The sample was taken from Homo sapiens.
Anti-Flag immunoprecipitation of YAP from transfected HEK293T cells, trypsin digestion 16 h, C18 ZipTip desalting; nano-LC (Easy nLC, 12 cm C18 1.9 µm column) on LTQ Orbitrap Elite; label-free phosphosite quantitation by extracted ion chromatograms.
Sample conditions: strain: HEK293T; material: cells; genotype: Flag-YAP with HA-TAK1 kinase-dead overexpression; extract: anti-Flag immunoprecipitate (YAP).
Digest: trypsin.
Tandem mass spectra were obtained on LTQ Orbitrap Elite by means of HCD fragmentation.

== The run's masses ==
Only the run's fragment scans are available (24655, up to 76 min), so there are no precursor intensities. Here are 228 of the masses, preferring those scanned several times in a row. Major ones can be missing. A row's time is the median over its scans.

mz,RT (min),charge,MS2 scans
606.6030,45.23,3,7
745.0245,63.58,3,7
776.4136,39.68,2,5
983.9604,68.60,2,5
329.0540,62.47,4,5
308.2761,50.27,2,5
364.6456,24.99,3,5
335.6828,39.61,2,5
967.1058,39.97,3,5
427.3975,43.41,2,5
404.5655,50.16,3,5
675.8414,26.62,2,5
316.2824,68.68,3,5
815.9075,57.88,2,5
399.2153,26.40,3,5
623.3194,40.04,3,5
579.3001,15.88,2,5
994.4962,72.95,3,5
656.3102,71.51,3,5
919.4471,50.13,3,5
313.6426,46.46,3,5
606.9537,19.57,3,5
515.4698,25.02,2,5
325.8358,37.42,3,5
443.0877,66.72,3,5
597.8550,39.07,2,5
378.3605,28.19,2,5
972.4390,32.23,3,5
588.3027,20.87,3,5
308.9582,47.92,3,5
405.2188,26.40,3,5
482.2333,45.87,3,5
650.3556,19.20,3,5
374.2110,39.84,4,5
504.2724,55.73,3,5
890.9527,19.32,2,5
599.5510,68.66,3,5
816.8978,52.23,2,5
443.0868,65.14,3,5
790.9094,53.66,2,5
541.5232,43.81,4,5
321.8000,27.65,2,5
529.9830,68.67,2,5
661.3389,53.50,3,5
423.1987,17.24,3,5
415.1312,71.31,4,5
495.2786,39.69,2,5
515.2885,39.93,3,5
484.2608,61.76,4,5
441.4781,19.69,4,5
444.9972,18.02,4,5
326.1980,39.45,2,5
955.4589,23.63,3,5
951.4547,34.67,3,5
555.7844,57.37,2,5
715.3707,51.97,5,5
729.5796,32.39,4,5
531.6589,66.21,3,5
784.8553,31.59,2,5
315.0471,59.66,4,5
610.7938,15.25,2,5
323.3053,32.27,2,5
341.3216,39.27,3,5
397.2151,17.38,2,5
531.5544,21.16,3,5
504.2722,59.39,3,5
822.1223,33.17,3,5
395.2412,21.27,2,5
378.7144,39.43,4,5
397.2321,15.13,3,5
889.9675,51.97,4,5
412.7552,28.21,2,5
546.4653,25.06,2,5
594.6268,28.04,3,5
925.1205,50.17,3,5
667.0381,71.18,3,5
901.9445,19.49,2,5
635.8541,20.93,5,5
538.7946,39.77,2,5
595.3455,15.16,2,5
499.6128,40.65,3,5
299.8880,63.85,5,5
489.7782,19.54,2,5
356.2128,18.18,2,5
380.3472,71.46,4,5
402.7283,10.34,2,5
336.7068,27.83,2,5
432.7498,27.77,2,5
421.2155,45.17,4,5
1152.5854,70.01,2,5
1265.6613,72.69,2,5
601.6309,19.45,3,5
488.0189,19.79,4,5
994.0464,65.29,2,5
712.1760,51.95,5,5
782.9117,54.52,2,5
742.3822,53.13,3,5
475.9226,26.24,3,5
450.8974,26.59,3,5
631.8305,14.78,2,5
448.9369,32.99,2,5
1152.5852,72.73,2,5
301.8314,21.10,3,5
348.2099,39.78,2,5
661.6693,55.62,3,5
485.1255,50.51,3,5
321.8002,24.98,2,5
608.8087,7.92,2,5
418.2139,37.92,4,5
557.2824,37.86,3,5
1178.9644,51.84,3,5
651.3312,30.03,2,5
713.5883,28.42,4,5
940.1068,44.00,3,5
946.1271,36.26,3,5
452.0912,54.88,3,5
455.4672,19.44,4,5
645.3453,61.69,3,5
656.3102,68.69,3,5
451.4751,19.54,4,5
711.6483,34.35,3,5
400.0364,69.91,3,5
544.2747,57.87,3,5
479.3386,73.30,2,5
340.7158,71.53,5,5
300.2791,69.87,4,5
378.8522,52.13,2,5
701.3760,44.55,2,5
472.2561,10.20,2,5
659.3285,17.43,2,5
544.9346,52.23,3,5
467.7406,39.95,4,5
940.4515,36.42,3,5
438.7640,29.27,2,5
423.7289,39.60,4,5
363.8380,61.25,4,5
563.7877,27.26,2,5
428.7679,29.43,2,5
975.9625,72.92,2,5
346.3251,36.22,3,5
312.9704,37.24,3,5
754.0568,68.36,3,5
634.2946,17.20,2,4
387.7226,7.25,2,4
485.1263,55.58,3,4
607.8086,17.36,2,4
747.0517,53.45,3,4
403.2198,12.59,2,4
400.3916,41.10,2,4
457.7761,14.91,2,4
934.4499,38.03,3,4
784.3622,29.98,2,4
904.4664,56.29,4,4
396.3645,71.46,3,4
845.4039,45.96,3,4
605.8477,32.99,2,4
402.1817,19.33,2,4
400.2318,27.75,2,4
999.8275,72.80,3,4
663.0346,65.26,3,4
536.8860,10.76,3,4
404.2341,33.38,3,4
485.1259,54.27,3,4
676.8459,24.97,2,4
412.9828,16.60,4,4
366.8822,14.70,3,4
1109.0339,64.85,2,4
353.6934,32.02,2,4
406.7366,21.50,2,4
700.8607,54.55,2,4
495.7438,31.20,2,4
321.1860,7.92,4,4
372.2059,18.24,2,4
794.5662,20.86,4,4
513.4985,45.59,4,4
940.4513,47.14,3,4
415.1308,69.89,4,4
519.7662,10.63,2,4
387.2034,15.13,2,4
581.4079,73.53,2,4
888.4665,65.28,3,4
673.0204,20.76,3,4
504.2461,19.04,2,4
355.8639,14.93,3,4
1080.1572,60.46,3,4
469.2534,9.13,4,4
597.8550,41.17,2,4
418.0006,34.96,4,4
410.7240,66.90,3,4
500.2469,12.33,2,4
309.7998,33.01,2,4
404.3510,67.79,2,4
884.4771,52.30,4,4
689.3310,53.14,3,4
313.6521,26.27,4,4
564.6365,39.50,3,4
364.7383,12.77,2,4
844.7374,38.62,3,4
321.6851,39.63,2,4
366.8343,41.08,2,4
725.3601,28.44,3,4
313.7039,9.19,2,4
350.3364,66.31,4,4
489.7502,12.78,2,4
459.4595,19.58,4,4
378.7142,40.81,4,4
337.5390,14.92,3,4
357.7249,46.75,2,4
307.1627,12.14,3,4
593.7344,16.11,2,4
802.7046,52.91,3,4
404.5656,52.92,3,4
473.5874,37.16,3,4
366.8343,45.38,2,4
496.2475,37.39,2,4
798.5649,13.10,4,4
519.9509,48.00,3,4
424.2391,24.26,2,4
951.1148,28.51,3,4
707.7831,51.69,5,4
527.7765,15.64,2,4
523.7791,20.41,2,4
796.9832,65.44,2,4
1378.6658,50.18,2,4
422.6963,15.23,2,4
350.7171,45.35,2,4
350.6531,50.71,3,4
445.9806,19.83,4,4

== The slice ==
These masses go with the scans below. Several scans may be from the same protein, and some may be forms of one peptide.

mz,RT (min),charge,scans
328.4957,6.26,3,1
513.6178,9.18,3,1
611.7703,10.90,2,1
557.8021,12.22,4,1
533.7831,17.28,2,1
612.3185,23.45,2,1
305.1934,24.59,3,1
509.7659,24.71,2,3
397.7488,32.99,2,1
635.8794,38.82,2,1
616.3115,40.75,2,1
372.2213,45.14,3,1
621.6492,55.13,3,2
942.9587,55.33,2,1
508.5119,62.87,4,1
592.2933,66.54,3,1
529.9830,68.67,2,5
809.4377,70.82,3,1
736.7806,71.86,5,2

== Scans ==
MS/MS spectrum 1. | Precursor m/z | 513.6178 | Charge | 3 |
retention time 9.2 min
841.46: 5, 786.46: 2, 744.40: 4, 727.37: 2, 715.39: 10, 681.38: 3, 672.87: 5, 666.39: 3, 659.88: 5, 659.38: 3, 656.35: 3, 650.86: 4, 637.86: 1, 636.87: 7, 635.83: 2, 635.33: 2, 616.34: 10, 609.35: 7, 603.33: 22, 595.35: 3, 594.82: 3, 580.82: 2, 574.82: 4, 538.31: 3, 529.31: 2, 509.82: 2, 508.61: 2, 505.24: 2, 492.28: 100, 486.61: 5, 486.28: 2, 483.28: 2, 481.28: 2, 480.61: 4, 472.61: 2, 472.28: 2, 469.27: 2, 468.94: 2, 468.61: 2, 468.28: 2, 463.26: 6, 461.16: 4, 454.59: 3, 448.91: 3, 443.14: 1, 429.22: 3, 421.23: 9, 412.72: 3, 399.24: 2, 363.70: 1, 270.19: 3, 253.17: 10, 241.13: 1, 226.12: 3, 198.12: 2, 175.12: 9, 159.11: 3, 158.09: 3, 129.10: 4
Hits:
1. LRGPGGPR[Dimethyl]GGLGGGM[Oxidation]R [35%]
Labelled peaks: 158.09 -> y1-NH3, 175.12 -> y1, 253.17 -> b2-NH3, 270.19 -> b2, 429.22 -> y5-CH4SO, 492.28 -> precursor-CH4SO+++, 538.31 -> b6, 603.33 -> y14-CH4SO++, 609.35 -> b14++, 635.33 -> y14++, 635.83 -> y14++ isotope, 656.35 -> y8-CH4SO

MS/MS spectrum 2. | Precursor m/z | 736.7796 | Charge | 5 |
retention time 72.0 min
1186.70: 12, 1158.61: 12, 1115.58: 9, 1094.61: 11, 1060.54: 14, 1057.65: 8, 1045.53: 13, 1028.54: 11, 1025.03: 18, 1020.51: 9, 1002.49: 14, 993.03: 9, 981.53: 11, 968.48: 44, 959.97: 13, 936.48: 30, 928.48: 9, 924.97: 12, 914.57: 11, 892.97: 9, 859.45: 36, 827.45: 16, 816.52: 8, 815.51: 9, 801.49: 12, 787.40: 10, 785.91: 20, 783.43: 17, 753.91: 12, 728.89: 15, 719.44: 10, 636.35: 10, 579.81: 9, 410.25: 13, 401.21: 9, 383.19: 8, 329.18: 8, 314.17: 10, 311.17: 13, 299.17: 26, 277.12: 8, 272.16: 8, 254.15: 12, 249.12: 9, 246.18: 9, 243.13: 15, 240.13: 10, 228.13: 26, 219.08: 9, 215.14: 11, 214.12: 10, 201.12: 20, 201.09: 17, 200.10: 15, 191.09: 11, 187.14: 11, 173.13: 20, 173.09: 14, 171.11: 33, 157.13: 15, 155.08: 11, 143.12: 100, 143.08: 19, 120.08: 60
Hits:
1. GIGTVTFEQSIEAVQAISMFNGQLLFDRPM[Oxidation]HVK [99%]
Labelled peaks: 120.08 -> Imm-F, 143.12 -> a2, 171.11 -> b2, 173.09 -> internal-EA-CO, 173.13 -> internal-TV-CO, 191.09 -> internal-SM-CO, 200.10 -> internal-QA, 201.09 -> internal-EA, 201.12 -> internal-TV, 215.14 -> internal-IE-CO, 219.08 -> internal-SM, 228.13 -> b3, 243.13 -> internal-IE, 246.18 -> y2, 249.12 -> internal-TF, 254.15 -> internal-IGT-H2O, 272.16 -> internal-IGT, 277.12 -> internal-FE, 299.17 -> internal-AVQ, 311.17 -> b4-H2O, 314.17 -> internal-IEA, 329.18 -> b4, 401.21 -> internal-SIEA, 579.81 -> y9++, 636.35 -> y10++, 719.44 -> y6-CH4SO, 728.89 -> y12++, 753.91 -> y13-CH4SO++, 783.43 -> y6, 785.91 -> y13++, 787.40 -> b8-H2O, 827.45 -> y14-CH4SO++, 859.45 -> y14++, 892.97 -> y15-CH4SO++, 924.97 -> y15++, 936.48 -> y16-CH4SO++, 959.97 -> y16-NH3++, 968.48 -> y16++, 981.53 -> y8-CH4SO, 993.03 -> y17-CH4SO++, 1002.49 -> b10-H2O, 1020.51 -> b10, 1025.03 -> y17++, 1028.54 -> y18-CH4SO++, 1045.53 -> y8, 1060.54 -> y18++, 1094.61 -> y9-CH4SO, 1115.58 -> b11-H2O, 1158.61 -> y9

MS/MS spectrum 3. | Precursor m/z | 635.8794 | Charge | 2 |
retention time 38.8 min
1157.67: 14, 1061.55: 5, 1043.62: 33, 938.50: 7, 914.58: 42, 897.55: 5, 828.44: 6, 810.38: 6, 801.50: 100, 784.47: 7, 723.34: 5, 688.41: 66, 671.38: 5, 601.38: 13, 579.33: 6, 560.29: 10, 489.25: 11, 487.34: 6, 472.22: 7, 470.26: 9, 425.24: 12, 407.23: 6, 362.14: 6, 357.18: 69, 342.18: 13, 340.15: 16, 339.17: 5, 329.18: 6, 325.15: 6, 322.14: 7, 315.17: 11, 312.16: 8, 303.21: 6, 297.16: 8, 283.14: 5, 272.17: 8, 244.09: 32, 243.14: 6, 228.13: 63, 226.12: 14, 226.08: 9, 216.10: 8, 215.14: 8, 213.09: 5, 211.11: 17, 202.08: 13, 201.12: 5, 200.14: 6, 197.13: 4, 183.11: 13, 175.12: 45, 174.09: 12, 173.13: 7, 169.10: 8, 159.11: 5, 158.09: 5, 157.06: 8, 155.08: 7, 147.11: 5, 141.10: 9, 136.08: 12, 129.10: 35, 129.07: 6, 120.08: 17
Hits:
1. INEILSNALKR [99%]
Labelled peaks: 158.09 -> y1-NH3, 173.13 -> internal-LS-CO, 174.09 -> internal-SN-CO, 175.12 -> y1, 183.11 -> internal-LS-H2O, 200.14 -> a2, 201.12 -> internal-LS, 202.08 -> internal-SN, 211.11 -> b2-NH3, 215.14 -> internal-EI-CO, 216.10 -> internal-NE-CO, 226.08 -> internal-NE-H2O, 228.13 -> b2, 243.14 -> internal-EI, 244.09 -> internal-NE, 297.16 -> internal-LSN-H2O, 303.21 -> y2, 315.17 -> internal-LSN, 329.18 -> a3, 339.17 -> b3-H2O, 340.15 -> b3-NH3, 357.18 -> b3, 470.26 -> b4, 487.34 -> y4, 579.33 -> y10++, 601.38 -> y5, 671.38 -> y6-NH3, 688.41 -> y6, 784.47 -> y7-NH3, 801.50 -> y7, 897.55 -> y8-NH3, 914.58 -> y8, 1043.62 -> y9, 1157.67 -> y10

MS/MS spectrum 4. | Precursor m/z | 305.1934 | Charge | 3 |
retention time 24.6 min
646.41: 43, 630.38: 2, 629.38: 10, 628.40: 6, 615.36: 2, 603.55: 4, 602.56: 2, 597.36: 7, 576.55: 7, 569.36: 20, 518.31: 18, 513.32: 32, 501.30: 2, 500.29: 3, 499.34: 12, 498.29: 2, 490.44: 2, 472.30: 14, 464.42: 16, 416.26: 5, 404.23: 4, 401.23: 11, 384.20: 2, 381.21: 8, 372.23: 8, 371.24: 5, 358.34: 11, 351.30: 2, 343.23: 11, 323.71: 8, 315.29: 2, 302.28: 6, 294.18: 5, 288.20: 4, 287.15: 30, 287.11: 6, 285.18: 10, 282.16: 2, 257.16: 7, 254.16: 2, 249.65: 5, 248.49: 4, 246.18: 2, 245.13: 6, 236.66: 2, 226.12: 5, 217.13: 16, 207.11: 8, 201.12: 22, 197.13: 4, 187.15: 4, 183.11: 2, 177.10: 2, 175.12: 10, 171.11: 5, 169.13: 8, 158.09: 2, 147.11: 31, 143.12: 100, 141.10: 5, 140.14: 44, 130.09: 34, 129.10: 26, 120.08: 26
Hits:
1. GIPFRPVK [99%]
Labelled peaks: 120.08 -> Imm-F, 129.10 -> y1-H2O, 130.09 -> y1-NH3, 143.12 -> a2, 147.11 -> y1, 169.13 -> internal-PV-CO, 171.11 -> b2, 197.13 -> internal-PV, 217.13 -> internal-PF-CO, 245.13 -> internal-PF, 246.18 -> y2, 248.49 -> y6+++, 254.16 -> internal-RP, 323.71 -> y5++, 343.23 -> y3, 372.23 -> y6++, 401.23 -> internal-PFR, 498.29 -> internal-PFRP, 499.34 -> y4, 597.36 -> internal-PFRPV, 629.38 -> y5-NH3, 646.41 -> y5

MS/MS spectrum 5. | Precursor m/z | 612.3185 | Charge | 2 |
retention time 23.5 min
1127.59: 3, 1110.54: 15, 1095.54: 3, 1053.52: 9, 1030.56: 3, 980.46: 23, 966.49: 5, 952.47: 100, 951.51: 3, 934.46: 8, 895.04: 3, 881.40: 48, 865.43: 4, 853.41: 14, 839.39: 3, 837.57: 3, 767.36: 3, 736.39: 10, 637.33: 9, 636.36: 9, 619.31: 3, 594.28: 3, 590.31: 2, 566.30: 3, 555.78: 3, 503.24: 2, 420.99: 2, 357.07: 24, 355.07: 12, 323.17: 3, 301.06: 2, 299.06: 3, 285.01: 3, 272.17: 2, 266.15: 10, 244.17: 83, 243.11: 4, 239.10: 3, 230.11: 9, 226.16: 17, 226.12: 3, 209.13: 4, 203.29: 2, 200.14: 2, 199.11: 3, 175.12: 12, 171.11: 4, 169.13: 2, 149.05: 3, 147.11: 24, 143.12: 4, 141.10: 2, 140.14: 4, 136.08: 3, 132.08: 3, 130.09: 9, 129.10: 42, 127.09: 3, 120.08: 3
Hits: no confident match

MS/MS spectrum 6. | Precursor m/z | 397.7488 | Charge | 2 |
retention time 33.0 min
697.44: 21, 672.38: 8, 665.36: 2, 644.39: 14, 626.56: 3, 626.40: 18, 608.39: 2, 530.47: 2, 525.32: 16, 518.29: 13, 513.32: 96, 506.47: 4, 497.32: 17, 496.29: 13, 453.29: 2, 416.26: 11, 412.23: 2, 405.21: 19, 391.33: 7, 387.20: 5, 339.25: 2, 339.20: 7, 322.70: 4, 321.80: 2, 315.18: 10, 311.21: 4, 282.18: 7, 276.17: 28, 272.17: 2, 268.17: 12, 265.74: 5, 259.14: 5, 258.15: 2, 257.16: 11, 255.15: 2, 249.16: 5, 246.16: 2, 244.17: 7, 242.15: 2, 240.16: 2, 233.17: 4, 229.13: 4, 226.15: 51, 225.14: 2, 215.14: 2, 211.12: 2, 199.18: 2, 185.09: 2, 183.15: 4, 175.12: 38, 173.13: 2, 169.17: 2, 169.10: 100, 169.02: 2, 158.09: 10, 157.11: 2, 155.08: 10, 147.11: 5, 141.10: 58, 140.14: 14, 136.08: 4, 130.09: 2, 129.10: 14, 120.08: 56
Hits:
1. PALPGLAR [99%]
Labelled peaks: 141.10 -> a2, 155.08 -> internal-PG, 157.11 -> y1-H2O, 158.09 -> y1-NH3, 169.10 -> b2, 175.12 -> y1, 229.13 -> y2-NH3, 242.15 -> internal-GLA, 246.16 -> y2, 257.16 -> y5++, 268.17 -> internal-LPG, 282.18 -> b3, 339.20 -> internal-ALPG, 416.26 -> y4, 496.29 -> y5-NH3, 513.32 -> y5, 626.40 -> y6, 697.44 -> y7

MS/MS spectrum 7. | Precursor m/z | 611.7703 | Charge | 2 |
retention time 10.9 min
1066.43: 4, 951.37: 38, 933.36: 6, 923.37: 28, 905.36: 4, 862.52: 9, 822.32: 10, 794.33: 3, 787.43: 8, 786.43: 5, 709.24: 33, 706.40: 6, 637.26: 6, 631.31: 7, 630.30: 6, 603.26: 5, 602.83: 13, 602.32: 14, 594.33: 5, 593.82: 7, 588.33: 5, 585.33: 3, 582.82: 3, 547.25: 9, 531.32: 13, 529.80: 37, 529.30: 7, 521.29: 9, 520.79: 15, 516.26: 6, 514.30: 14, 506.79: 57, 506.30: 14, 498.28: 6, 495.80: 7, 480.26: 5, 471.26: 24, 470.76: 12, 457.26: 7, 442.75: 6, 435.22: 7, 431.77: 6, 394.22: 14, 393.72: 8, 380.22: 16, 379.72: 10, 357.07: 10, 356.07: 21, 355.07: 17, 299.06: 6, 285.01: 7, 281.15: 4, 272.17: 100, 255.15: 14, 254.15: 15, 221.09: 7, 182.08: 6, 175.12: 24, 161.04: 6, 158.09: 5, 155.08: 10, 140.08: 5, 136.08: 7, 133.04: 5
Hits: no peptide assigned

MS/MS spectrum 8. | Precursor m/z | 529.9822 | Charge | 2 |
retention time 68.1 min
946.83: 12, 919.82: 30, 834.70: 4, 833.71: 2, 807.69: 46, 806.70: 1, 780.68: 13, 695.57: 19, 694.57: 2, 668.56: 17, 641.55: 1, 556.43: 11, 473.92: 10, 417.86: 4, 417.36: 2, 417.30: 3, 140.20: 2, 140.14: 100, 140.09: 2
Hits: no confident match

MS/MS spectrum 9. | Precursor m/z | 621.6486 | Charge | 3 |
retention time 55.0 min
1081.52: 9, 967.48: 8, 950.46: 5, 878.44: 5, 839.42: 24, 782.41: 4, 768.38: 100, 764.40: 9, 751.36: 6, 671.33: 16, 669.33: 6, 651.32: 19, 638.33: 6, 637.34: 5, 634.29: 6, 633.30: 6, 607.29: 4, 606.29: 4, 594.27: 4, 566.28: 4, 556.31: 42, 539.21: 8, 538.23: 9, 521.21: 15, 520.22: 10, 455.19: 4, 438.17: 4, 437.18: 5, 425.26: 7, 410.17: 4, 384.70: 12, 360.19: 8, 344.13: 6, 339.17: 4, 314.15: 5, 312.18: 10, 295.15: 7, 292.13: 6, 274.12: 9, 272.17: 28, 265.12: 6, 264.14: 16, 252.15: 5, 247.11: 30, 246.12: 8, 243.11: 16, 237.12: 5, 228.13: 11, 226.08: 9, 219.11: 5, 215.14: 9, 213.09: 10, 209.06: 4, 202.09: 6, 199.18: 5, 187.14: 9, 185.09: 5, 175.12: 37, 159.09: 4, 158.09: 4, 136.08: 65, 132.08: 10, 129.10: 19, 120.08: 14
Hits:
1. QYYTLLNQAPDMLHR [99%]
Labelled peaks: 136.08 -> Imm-Y, 158.09 -> y1-NH3, 175.12 -> y1, 185.09 -> internal-PD-CO, 187.14 -> internal-TL-CO, 213.09 -> internal-PD, 215.14 -> internal-TL, 228.13 -> internal-LN, 237.12 -> internal-YT-CO, 243.11 -> internal-NQ, 247.11 -> internal-YT-H2O, 264.14 -> a2, 265.12 -> internal-YT, 274.12 -> b2-H2O, 292.13 -> b2, 295.15 -> y2-NH3, 312.18 -> y2, 314.15 -> internal-NQA, 344.13 -> internal-PDM, 384.70 -> y6++, 425.26 -> y3, 437.18 -> b3-H2O, 438.17 -> b3-NH3, 455.19 -> b3, 538.23 -> b4-H2O, 539.21 -> b4-NH3, 556.31 -> y4, 651.32 -> b5-H2O, 669.33 -> b5, 671.33 -> y5, 751.36 -> y6-NH3, 764.40 -> b6-H2O, 768.38 -> y6, 782.41 -> b6, 839.42 -> y7, 878.44 -> b7-H2O, 967.48 -> y8, 1081.52 -> y9

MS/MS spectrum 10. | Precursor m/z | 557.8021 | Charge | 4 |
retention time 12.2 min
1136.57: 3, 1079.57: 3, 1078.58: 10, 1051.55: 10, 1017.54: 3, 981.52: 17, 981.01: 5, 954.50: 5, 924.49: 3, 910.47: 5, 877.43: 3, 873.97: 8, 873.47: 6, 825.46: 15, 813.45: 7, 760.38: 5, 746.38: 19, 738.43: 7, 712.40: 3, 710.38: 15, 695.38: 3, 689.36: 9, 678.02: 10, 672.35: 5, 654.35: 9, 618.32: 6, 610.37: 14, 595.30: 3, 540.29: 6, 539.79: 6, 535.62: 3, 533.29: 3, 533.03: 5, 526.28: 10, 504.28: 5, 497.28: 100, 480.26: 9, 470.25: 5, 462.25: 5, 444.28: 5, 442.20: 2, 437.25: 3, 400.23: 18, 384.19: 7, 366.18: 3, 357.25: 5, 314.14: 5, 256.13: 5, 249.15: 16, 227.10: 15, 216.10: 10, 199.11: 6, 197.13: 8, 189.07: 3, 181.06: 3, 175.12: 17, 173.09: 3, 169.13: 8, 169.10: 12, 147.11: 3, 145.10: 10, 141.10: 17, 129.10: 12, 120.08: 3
Hits:
1. VPASQPRPESKPESQIPPQR [99%]
Labelled peaks: 141.10 -> internal-PA-CO, 169.10 -> internal-PA, 169.13 -> a2, 175.12 -> y1, 197.13 -> b2, 199.11 -> internal-PE-CO, 216.10 -> internal-SQ, 227.10 -> internal-PE, 249.15 -> y4++, 256.13 -> internal-PAS, 314.14 -> internal-PES, 384.19 -> internal-PASQ, 400.23 -> y3, 442.20 -> internal-PESQ, 480.26 -> y4-NH3, 497.28 -> y4, 526.28 -> y9++, 533.03 -> y19++++, 533.29 -> y19++++ isotope, 610.37 -> y5, 654.35 -> y17+++, 678.02 -> y18+++, 689.36 -> y12-H2O++, 710.38 -> y19+++, 738.43 -> y6, 825.46 -> y7, 873.47 -> y15++, 873.97 -> y15++ isotope, 954.50 -> y8, 981.01 -> y17++, 1051.55 -> y9

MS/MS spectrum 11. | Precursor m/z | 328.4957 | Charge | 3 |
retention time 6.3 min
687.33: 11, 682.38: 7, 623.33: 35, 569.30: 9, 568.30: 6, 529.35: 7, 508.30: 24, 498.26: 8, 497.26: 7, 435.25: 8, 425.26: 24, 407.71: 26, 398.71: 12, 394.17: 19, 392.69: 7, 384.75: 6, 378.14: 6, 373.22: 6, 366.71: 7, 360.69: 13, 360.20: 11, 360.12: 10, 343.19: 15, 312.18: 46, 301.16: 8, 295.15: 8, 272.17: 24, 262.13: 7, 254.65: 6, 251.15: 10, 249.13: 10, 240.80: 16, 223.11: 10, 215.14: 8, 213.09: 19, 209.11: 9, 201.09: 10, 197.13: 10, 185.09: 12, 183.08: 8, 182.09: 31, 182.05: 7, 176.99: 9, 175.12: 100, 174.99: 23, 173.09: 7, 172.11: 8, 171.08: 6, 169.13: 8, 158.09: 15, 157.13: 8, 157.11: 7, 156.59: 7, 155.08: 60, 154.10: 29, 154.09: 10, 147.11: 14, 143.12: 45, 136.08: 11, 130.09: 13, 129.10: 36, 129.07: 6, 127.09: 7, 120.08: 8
Compared with scan 9, the neutral mass is about 879.46 Da lighter. Shared peaks include scan 9's y1, y2 and y3.
Hits:
1. QAPDM[Oxidation]LHR [99%]
Labelled peaks: 156.59 -> y2++, 157.11 -> y1-H2O, 158.09 -> y1-NH3, 172.11 -> a2, 175.12 -> y1, 182.09 -> b2-H2O, 183.08 -> b2-NH3, 262.13 -> y6+++, 295.15 -> y2-NH3, 312.18 -> y2, 360.12 -> internal-PDM[Oxidation], 360.69 -> y6-CH4SO++, 392.69 -> y6++, 394.17 -> b4-H2O, 425.26 -> y3, 508.30 -> y4-CH4SO, 623.33 -> y5-CH4SO, 687.33 -> y5

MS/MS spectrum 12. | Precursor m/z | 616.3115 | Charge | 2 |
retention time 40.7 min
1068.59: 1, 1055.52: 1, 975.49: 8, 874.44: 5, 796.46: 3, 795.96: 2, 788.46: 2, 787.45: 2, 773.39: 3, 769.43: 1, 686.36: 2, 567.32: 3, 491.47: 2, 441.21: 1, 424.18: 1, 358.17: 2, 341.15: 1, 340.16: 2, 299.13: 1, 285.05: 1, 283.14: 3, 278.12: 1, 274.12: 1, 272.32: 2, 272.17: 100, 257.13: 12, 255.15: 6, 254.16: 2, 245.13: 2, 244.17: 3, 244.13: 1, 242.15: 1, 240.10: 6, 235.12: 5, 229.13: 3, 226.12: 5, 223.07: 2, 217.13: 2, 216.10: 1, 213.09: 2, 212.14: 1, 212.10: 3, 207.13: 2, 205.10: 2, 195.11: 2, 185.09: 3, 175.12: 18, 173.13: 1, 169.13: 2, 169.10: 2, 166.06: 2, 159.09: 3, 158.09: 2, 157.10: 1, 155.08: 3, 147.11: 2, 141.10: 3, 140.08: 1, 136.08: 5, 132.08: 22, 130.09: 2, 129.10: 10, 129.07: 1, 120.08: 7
Hits: no confident match

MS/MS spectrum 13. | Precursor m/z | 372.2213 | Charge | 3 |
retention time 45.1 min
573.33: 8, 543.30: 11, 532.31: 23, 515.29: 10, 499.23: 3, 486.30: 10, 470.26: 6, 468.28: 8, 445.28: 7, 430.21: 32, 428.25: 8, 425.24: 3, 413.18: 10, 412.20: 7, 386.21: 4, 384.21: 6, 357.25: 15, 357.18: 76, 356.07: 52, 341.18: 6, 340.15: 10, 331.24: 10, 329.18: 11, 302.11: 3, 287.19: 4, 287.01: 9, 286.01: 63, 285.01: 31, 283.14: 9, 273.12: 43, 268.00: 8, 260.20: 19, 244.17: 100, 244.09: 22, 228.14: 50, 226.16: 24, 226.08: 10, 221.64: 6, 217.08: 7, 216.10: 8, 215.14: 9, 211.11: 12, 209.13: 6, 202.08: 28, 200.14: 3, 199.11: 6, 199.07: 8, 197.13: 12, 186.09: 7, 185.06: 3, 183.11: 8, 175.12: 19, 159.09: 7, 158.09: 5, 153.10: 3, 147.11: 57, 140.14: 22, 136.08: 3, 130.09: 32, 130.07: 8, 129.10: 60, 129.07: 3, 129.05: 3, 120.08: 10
Against scan 3, the neutral mass is about 156.10 Da lighter. Shared peaks include scan 3's b2, b3 and b4. Shifted by that mass: that scan's y2 to 147.11 (y1 here), y4 to 331.24 (y3 here), y5 to 445.28 (y4 here), y6 to 532.31 (y5 here).
Hits:
1. INEILSNALK [99%]
Labelled peaks: 129.10 -> y1-H2O, 130.09 -> y1-NH3, 147.11 -> y1, 200.14 -> a2, 211.11 -> b2-NH3, 228.14 -> b2, 260.20 -> y2, 273.12 -> internal-SNA, 329.18 -> a3, 331.24 -> y3, 340.15 -> b3-NH3, 357.18 -> b3, 386.21 -> internal-LSNA, 428.25 -> y4-NH3, 445.28 -> y4, 470.26 -> b4, 532.31 -> y5
Apparently also in the isolation window: KWDLSELPK, 3+, precursor 372.54. Ions: 244.17 -> y2, 430.21 -> b3, 486.30 -> y4, 543.30 -> b4, 573.33 -> y5

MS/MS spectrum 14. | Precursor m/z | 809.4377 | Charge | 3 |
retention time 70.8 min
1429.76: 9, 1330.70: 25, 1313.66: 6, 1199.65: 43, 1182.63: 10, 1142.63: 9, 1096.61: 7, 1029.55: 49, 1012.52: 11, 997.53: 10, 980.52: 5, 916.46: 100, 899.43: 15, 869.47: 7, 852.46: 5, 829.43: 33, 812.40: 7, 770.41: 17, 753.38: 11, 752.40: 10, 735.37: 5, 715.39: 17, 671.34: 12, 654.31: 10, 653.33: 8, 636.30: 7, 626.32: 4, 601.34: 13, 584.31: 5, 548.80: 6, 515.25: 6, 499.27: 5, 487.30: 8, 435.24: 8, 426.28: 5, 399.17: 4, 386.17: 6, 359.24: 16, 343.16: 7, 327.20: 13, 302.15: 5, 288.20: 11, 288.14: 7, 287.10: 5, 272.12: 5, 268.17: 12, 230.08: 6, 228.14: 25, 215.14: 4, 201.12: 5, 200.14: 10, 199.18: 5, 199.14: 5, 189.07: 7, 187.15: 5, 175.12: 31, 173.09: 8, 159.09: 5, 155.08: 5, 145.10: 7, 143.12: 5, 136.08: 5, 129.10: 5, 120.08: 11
Hits:
1. ATLNDGVVVQVMGLLSNNNQALR [99%]
Labelled peaks: 145.10 -> a2, 155.08 -> b2-H2O, 173.09 -> b2, 175.12 -> y1, 187.15 -> internal-TL-CO, 189.07 -> internal-MG, 199.14 -> internal-VV, 200.14 -> internal-LN-CO, 201.12 -> internal-LS, 215.14 -> internal-TL, 228.14 -> internal-LN, 230.08 -> internal-ND, 268.17 -> b3-H2O, 272.12 -> internal-DGV, 287.10 -> internal-NDG, 288.14 -> internal-VMG, 288.20 -> y2, 302.15 -> internal-MGL, 327.20 -> internal-VVQ, 343.16 -> internal-LND, 359.24 -> y3, 386.17 -> internal-NDGV, 487.30 -> y4, 515.25 -> b5, 584.31 -> y5-NH3, 601.34 -> y5, 653.33 -> b7-H2O, 654.31 -> b7-NH3, 671.34 -> b7, 715.39 -> y6, 752.40 -> b8-H2O, 753.38 -> b8-NH3, 770.41 -> b8, 812.40 -> y7-NH3, 829.43 -> y7, 852.46 -> b9-NH3, 869.47 -> b9, 899.43 -> y8-NH3, 916.46 -> y8, 980.52 -> b10-NH3, 997.53 -> b10, 1012.52 -> y9-NH3, 1029.55 -> y9, 1096.61 -> b11, 1142.63 -> y10, 1182.63 -> y11-NH3, 1199.65 -> y11, 1313.66 -> y12-NH3, 1330.70 -> y12, 1429.76 -> y13

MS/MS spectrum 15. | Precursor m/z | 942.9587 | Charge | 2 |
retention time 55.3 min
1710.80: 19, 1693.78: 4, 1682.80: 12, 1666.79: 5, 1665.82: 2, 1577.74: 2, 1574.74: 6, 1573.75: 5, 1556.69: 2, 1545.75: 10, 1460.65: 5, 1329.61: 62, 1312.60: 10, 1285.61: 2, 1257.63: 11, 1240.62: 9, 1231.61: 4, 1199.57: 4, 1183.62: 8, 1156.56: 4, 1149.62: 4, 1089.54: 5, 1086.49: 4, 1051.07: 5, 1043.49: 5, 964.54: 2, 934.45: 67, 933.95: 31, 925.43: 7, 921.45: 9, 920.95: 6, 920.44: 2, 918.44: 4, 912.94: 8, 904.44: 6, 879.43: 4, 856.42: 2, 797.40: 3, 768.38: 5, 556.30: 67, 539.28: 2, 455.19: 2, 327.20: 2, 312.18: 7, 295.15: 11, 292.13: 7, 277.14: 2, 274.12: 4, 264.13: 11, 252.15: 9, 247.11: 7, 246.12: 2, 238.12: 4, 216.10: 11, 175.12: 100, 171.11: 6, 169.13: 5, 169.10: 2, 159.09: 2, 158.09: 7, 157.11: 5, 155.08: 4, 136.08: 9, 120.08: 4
Hits: none found

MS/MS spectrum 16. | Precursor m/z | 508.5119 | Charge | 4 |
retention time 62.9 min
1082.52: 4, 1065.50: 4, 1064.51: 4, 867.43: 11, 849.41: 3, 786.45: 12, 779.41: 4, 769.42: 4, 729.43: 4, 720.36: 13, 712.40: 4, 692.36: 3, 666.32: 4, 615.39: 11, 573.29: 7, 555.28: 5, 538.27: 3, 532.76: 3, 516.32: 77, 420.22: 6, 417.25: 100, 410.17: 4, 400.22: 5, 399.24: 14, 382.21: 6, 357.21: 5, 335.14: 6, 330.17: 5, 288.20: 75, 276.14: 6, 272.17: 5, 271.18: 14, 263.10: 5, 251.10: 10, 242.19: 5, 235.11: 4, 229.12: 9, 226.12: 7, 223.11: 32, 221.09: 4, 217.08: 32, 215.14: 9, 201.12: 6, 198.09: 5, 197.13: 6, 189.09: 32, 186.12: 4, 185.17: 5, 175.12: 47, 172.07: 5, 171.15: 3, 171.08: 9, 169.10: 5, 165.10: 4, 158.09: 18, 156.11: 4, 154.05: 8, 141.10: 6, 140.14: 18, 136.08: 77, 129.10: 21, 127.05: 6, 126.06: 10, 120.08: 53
Hits:
1. SELKDFFQSYGNVVELR [99%]
Labelled peaks: 120.08 -> Imm-F, 136.08 -> Imm-Y, 158.09 -> y1-NH3, 172.07 -> internal-GN, 175.12 -> y1, 189.09 -> a2, 201.12 -> internal-VE-CO, 217.08 -> b2, 221.09 -> internal-YG, 223.11 -> internal-SY-CO, 229.12 -> internal-VE, 235.11 -> internal-DF-CO, 242.19 -> internal-LK, 251.10 -> internal-SY, 263.10 -> internal-DF, 271.18 -> y2-NH3, 276.14 -> internal-FQ, 288.20 -> y2, 330.17 -> b3, 335.14 -> internal-YGN, 357.21 -> internal-LKD, 399.24 -> y3-H2O, 400.22 -> y3-NH3, 410.17 -> internal-DFF, 417.25 -> y3, 516.32 -> y4, 532.76 -> b9-H2O++, 538.27 -> internal-KDFF, 555.28 -> b5-H2O, 573.29 -> b5, 615.39 -> y5, 692.36 -> a6, 712.40 -> y6-NH3, 720.36 -> b6, 729.43 -> y6, 769.42 -> y7-NH3, 786.45 -> y7, 849.41 -> b7-H2O, 867.43 -> b7, 1064.51 -> b9-H2O, 1065.50 -> b9-NH3, 1082.52 -> b9

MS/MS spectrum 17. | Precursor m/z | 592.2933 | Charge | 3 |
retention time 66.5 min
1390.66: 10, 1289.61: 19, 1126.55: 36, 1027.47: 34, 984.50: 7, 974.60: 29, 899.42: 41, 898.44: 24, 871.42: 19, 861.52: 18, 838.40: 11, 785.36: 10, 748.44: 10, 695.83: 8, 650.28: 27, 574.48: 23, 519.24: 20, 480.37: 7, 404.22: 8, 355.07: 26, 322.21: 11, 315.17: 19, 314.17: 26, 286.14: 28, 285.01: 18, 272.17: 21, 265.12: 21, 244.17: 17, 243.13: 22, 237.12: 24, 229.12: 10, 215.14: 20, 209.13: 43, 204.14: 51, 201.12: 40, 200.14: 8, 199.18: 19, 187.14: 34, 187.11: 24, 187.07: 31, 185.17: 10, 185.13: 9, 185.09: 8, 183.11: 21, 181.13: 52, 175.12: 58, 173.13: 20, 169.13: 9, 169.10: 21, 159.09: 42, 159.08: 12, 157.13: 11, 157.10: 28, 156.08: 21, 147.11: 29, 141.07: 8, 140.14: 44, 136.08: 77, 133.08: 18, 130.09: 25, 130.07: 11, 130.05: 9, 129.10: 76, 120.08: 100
Hits:
1. VGEVTYVELLMDAEGK and a sodium ion in place of a proton (+21.982 Da), position not fixed by the fragments [90%]
Labelled peaks: 129.10 -> a2, 130.09 -> y1-NH3, 136.08 -> Imm-Y, 147.11 -> y1, 157.10 -> b2, 187.11 -> y2-NH3, 204.14 -> y2, 286.14 -> b3, 315.17 -> y3-H2O, 404.22 -> y4, 519.24 -> y5, 650.28 -> y6, 695.83 -> y12++, 838.40 -> y15++, 871.42 -> a8, 899.42 -> b8, 1027.47 -> y9, 1126.55 -> y10, 1289.61 -> y11, 1390.66 -> y12

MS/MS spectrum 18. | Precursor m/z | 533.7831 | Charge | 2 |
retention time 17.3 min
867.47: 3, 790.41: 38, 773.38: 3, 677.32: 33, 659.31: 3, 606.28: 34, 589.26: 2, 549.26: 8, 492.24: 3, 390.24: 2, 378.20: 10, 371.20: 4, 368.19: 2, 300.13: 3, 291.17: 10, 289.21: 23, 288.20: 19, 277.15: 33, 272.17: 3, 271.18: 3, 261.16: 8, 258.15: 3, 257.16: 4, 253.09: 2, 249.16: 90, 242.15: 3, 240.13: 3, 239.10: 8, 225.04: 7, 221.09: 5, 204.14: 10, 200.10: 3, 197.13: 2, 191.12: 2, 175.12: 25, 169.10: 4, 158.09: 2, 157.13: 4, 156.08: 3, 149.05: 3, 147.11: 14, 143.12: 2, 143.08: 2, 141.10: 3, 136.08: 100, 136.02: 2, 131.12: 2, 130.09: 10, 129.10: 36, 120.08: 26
Hits:
1. YILAGGNSSGK [99%]
Labelled peaks: 129.10 -> y1-H2O, 130.09 -> y1-NH3, 136.08 -> Imm-Y, 147.11 -> y1, 204.14 -> y2, 242.15 -> internal-LAG, 249.16 -> a2, 277.15 -> b2, 291.17 -> y3, 300.13 -> internal-AGGN, 378.20 -> y4, 390.24 -> b3, 492.24 -> y5, 549.26 -> y6, 589.26 -> y7-NH3, 606.28 -> y7, 659.31 -> y8-H2O, 677.32 -> y8, 773.38 -> y9-NH3, 790.41 -> y9

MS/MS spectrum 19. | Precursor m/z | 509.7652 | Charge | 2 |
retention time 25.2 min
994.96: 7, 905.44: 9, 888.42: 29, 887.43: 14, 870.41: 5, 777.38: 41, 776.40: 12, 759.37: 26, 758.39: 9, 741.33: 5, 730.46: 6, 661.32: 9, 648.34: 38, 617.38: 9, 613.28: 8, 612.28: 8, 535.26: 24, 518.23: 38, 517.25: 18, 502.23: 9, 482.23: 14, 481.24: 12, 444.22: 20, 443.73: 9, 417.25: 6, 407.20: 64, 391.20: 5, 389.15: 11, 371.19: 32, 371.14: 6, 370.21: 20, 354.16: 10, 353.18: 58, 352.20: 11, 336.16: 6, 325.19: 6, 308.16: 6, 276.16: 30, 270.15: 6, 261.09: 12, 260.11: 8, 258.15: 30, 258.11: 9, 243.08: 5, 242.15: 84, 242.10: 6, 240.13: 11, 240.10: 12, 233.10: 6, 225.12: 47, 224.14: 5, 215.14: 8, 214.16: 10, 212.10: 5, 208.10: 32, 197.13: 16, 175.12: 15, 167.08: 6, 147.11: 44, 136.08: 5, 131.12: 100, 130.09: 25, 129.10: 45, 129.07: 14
Hits:
1. LQELQEMK [75%]
2. LQELQMEK [20%]
Labelled peaks (best match): 129.10 -> y1-H2O, 130.09 -> y1-NH3, 147.11 -> y1, 214.16 -> a2, 224.14 -> b2-H2O, 225.12 -> b2-NH3, 233.10 -> internal-EM-CO, 240.10 -> internal-QE-H2O, 242.15 -> b2, 243.08 -> internal-EM-H2O, 258.11 -> internal-QE, 261.09 -> internal-EM, 353.18 -> b3-H2O, 354.16 -> b3-NH3, 371.14 -> internal-QEM-H2O, 371.19 -> b3, 389.15 -> internal-QEM, 407.20 -> y3, 444.22 -> y7-H2O++, 502.23 -> internal-LQEM, 517.25 -> y4-H2O, 518.23 -> y4-NH3, 535.26 -> y4, 648.34 -> y5, 759.37 -> y6-H2O, 777.38 -> y6, 887.43 -> y7-H2O, 888.42 -> y7-NH3, 905.44 -> y7

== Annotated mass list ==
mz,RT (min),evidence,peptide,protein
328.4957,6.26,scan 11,QAPDM[Oxidation]LHR,G3BP1
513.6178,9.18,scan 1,LRGPGGPR[Dimethyl]GGLGGGM[Oxidation]R (only a guess),"G3BP1, if the peptide is right"
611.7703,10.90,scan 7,unassigned,-
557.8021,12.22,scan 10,VPASQPRPESKPESQIPPQR,G3BP1
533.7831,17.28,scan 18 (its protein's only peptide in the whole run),YILAGGNSSGK,WDR76 (rests on one peptide)
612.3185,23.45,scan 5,unassigned,-
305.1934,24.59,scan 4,GIPFRPVK,TRMT2A
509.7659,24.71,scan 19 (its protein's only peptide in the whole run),LQELQEMK (uncertain),"IQCE, if the peptide is right (rests on one peptide)"
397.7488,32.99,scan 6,PALPGLAR,HEATR3
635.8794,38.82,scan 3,INEILSNALKR,HNRNPM
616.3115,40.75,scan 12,unassigned,-
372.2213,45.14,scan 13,INEILSNALK,HNRNPM
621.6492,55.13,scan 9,QYYTLLNQAPDMLHR,G3BP1
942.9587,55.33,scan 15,unassigned,-
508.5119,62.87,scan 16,SELKDFFQSYGNVVELR,G3BP1
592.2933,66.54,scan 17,"VGEVTYVELLMDAEGK and a sodium ion in place of a proton (+21.982 Da), position not fixed by the fragments",HNRNPM
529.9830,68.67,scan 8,unassigned,-
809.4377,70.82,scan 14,ATLNDGVVVQVMGLLSNNNQALR,G3BP1
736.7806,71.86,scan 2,GIGTVTFEQSIEAVQAISMFNGQLLFDRPM[Oxidation]HVK,HNRNPM

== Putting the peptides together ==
- Scans 2, 3, 13 and 17: 4 peptides of Heterogeneous nuclear ribonucleoprotein M (HNRNPM, P52272). These scans cover residues 95-110, 245-277 and 372-382 of its 730 residues.
- Scans 9, 10, 11, 14 and 16: 5 peptides of Ras GTPase-activating protein-binding protein 1 (G3BP1, Q13283). These scans cover residues 18-32, 84-106, 277-296 and 354-370 of its 466 residues. Scan 1 may belong here too.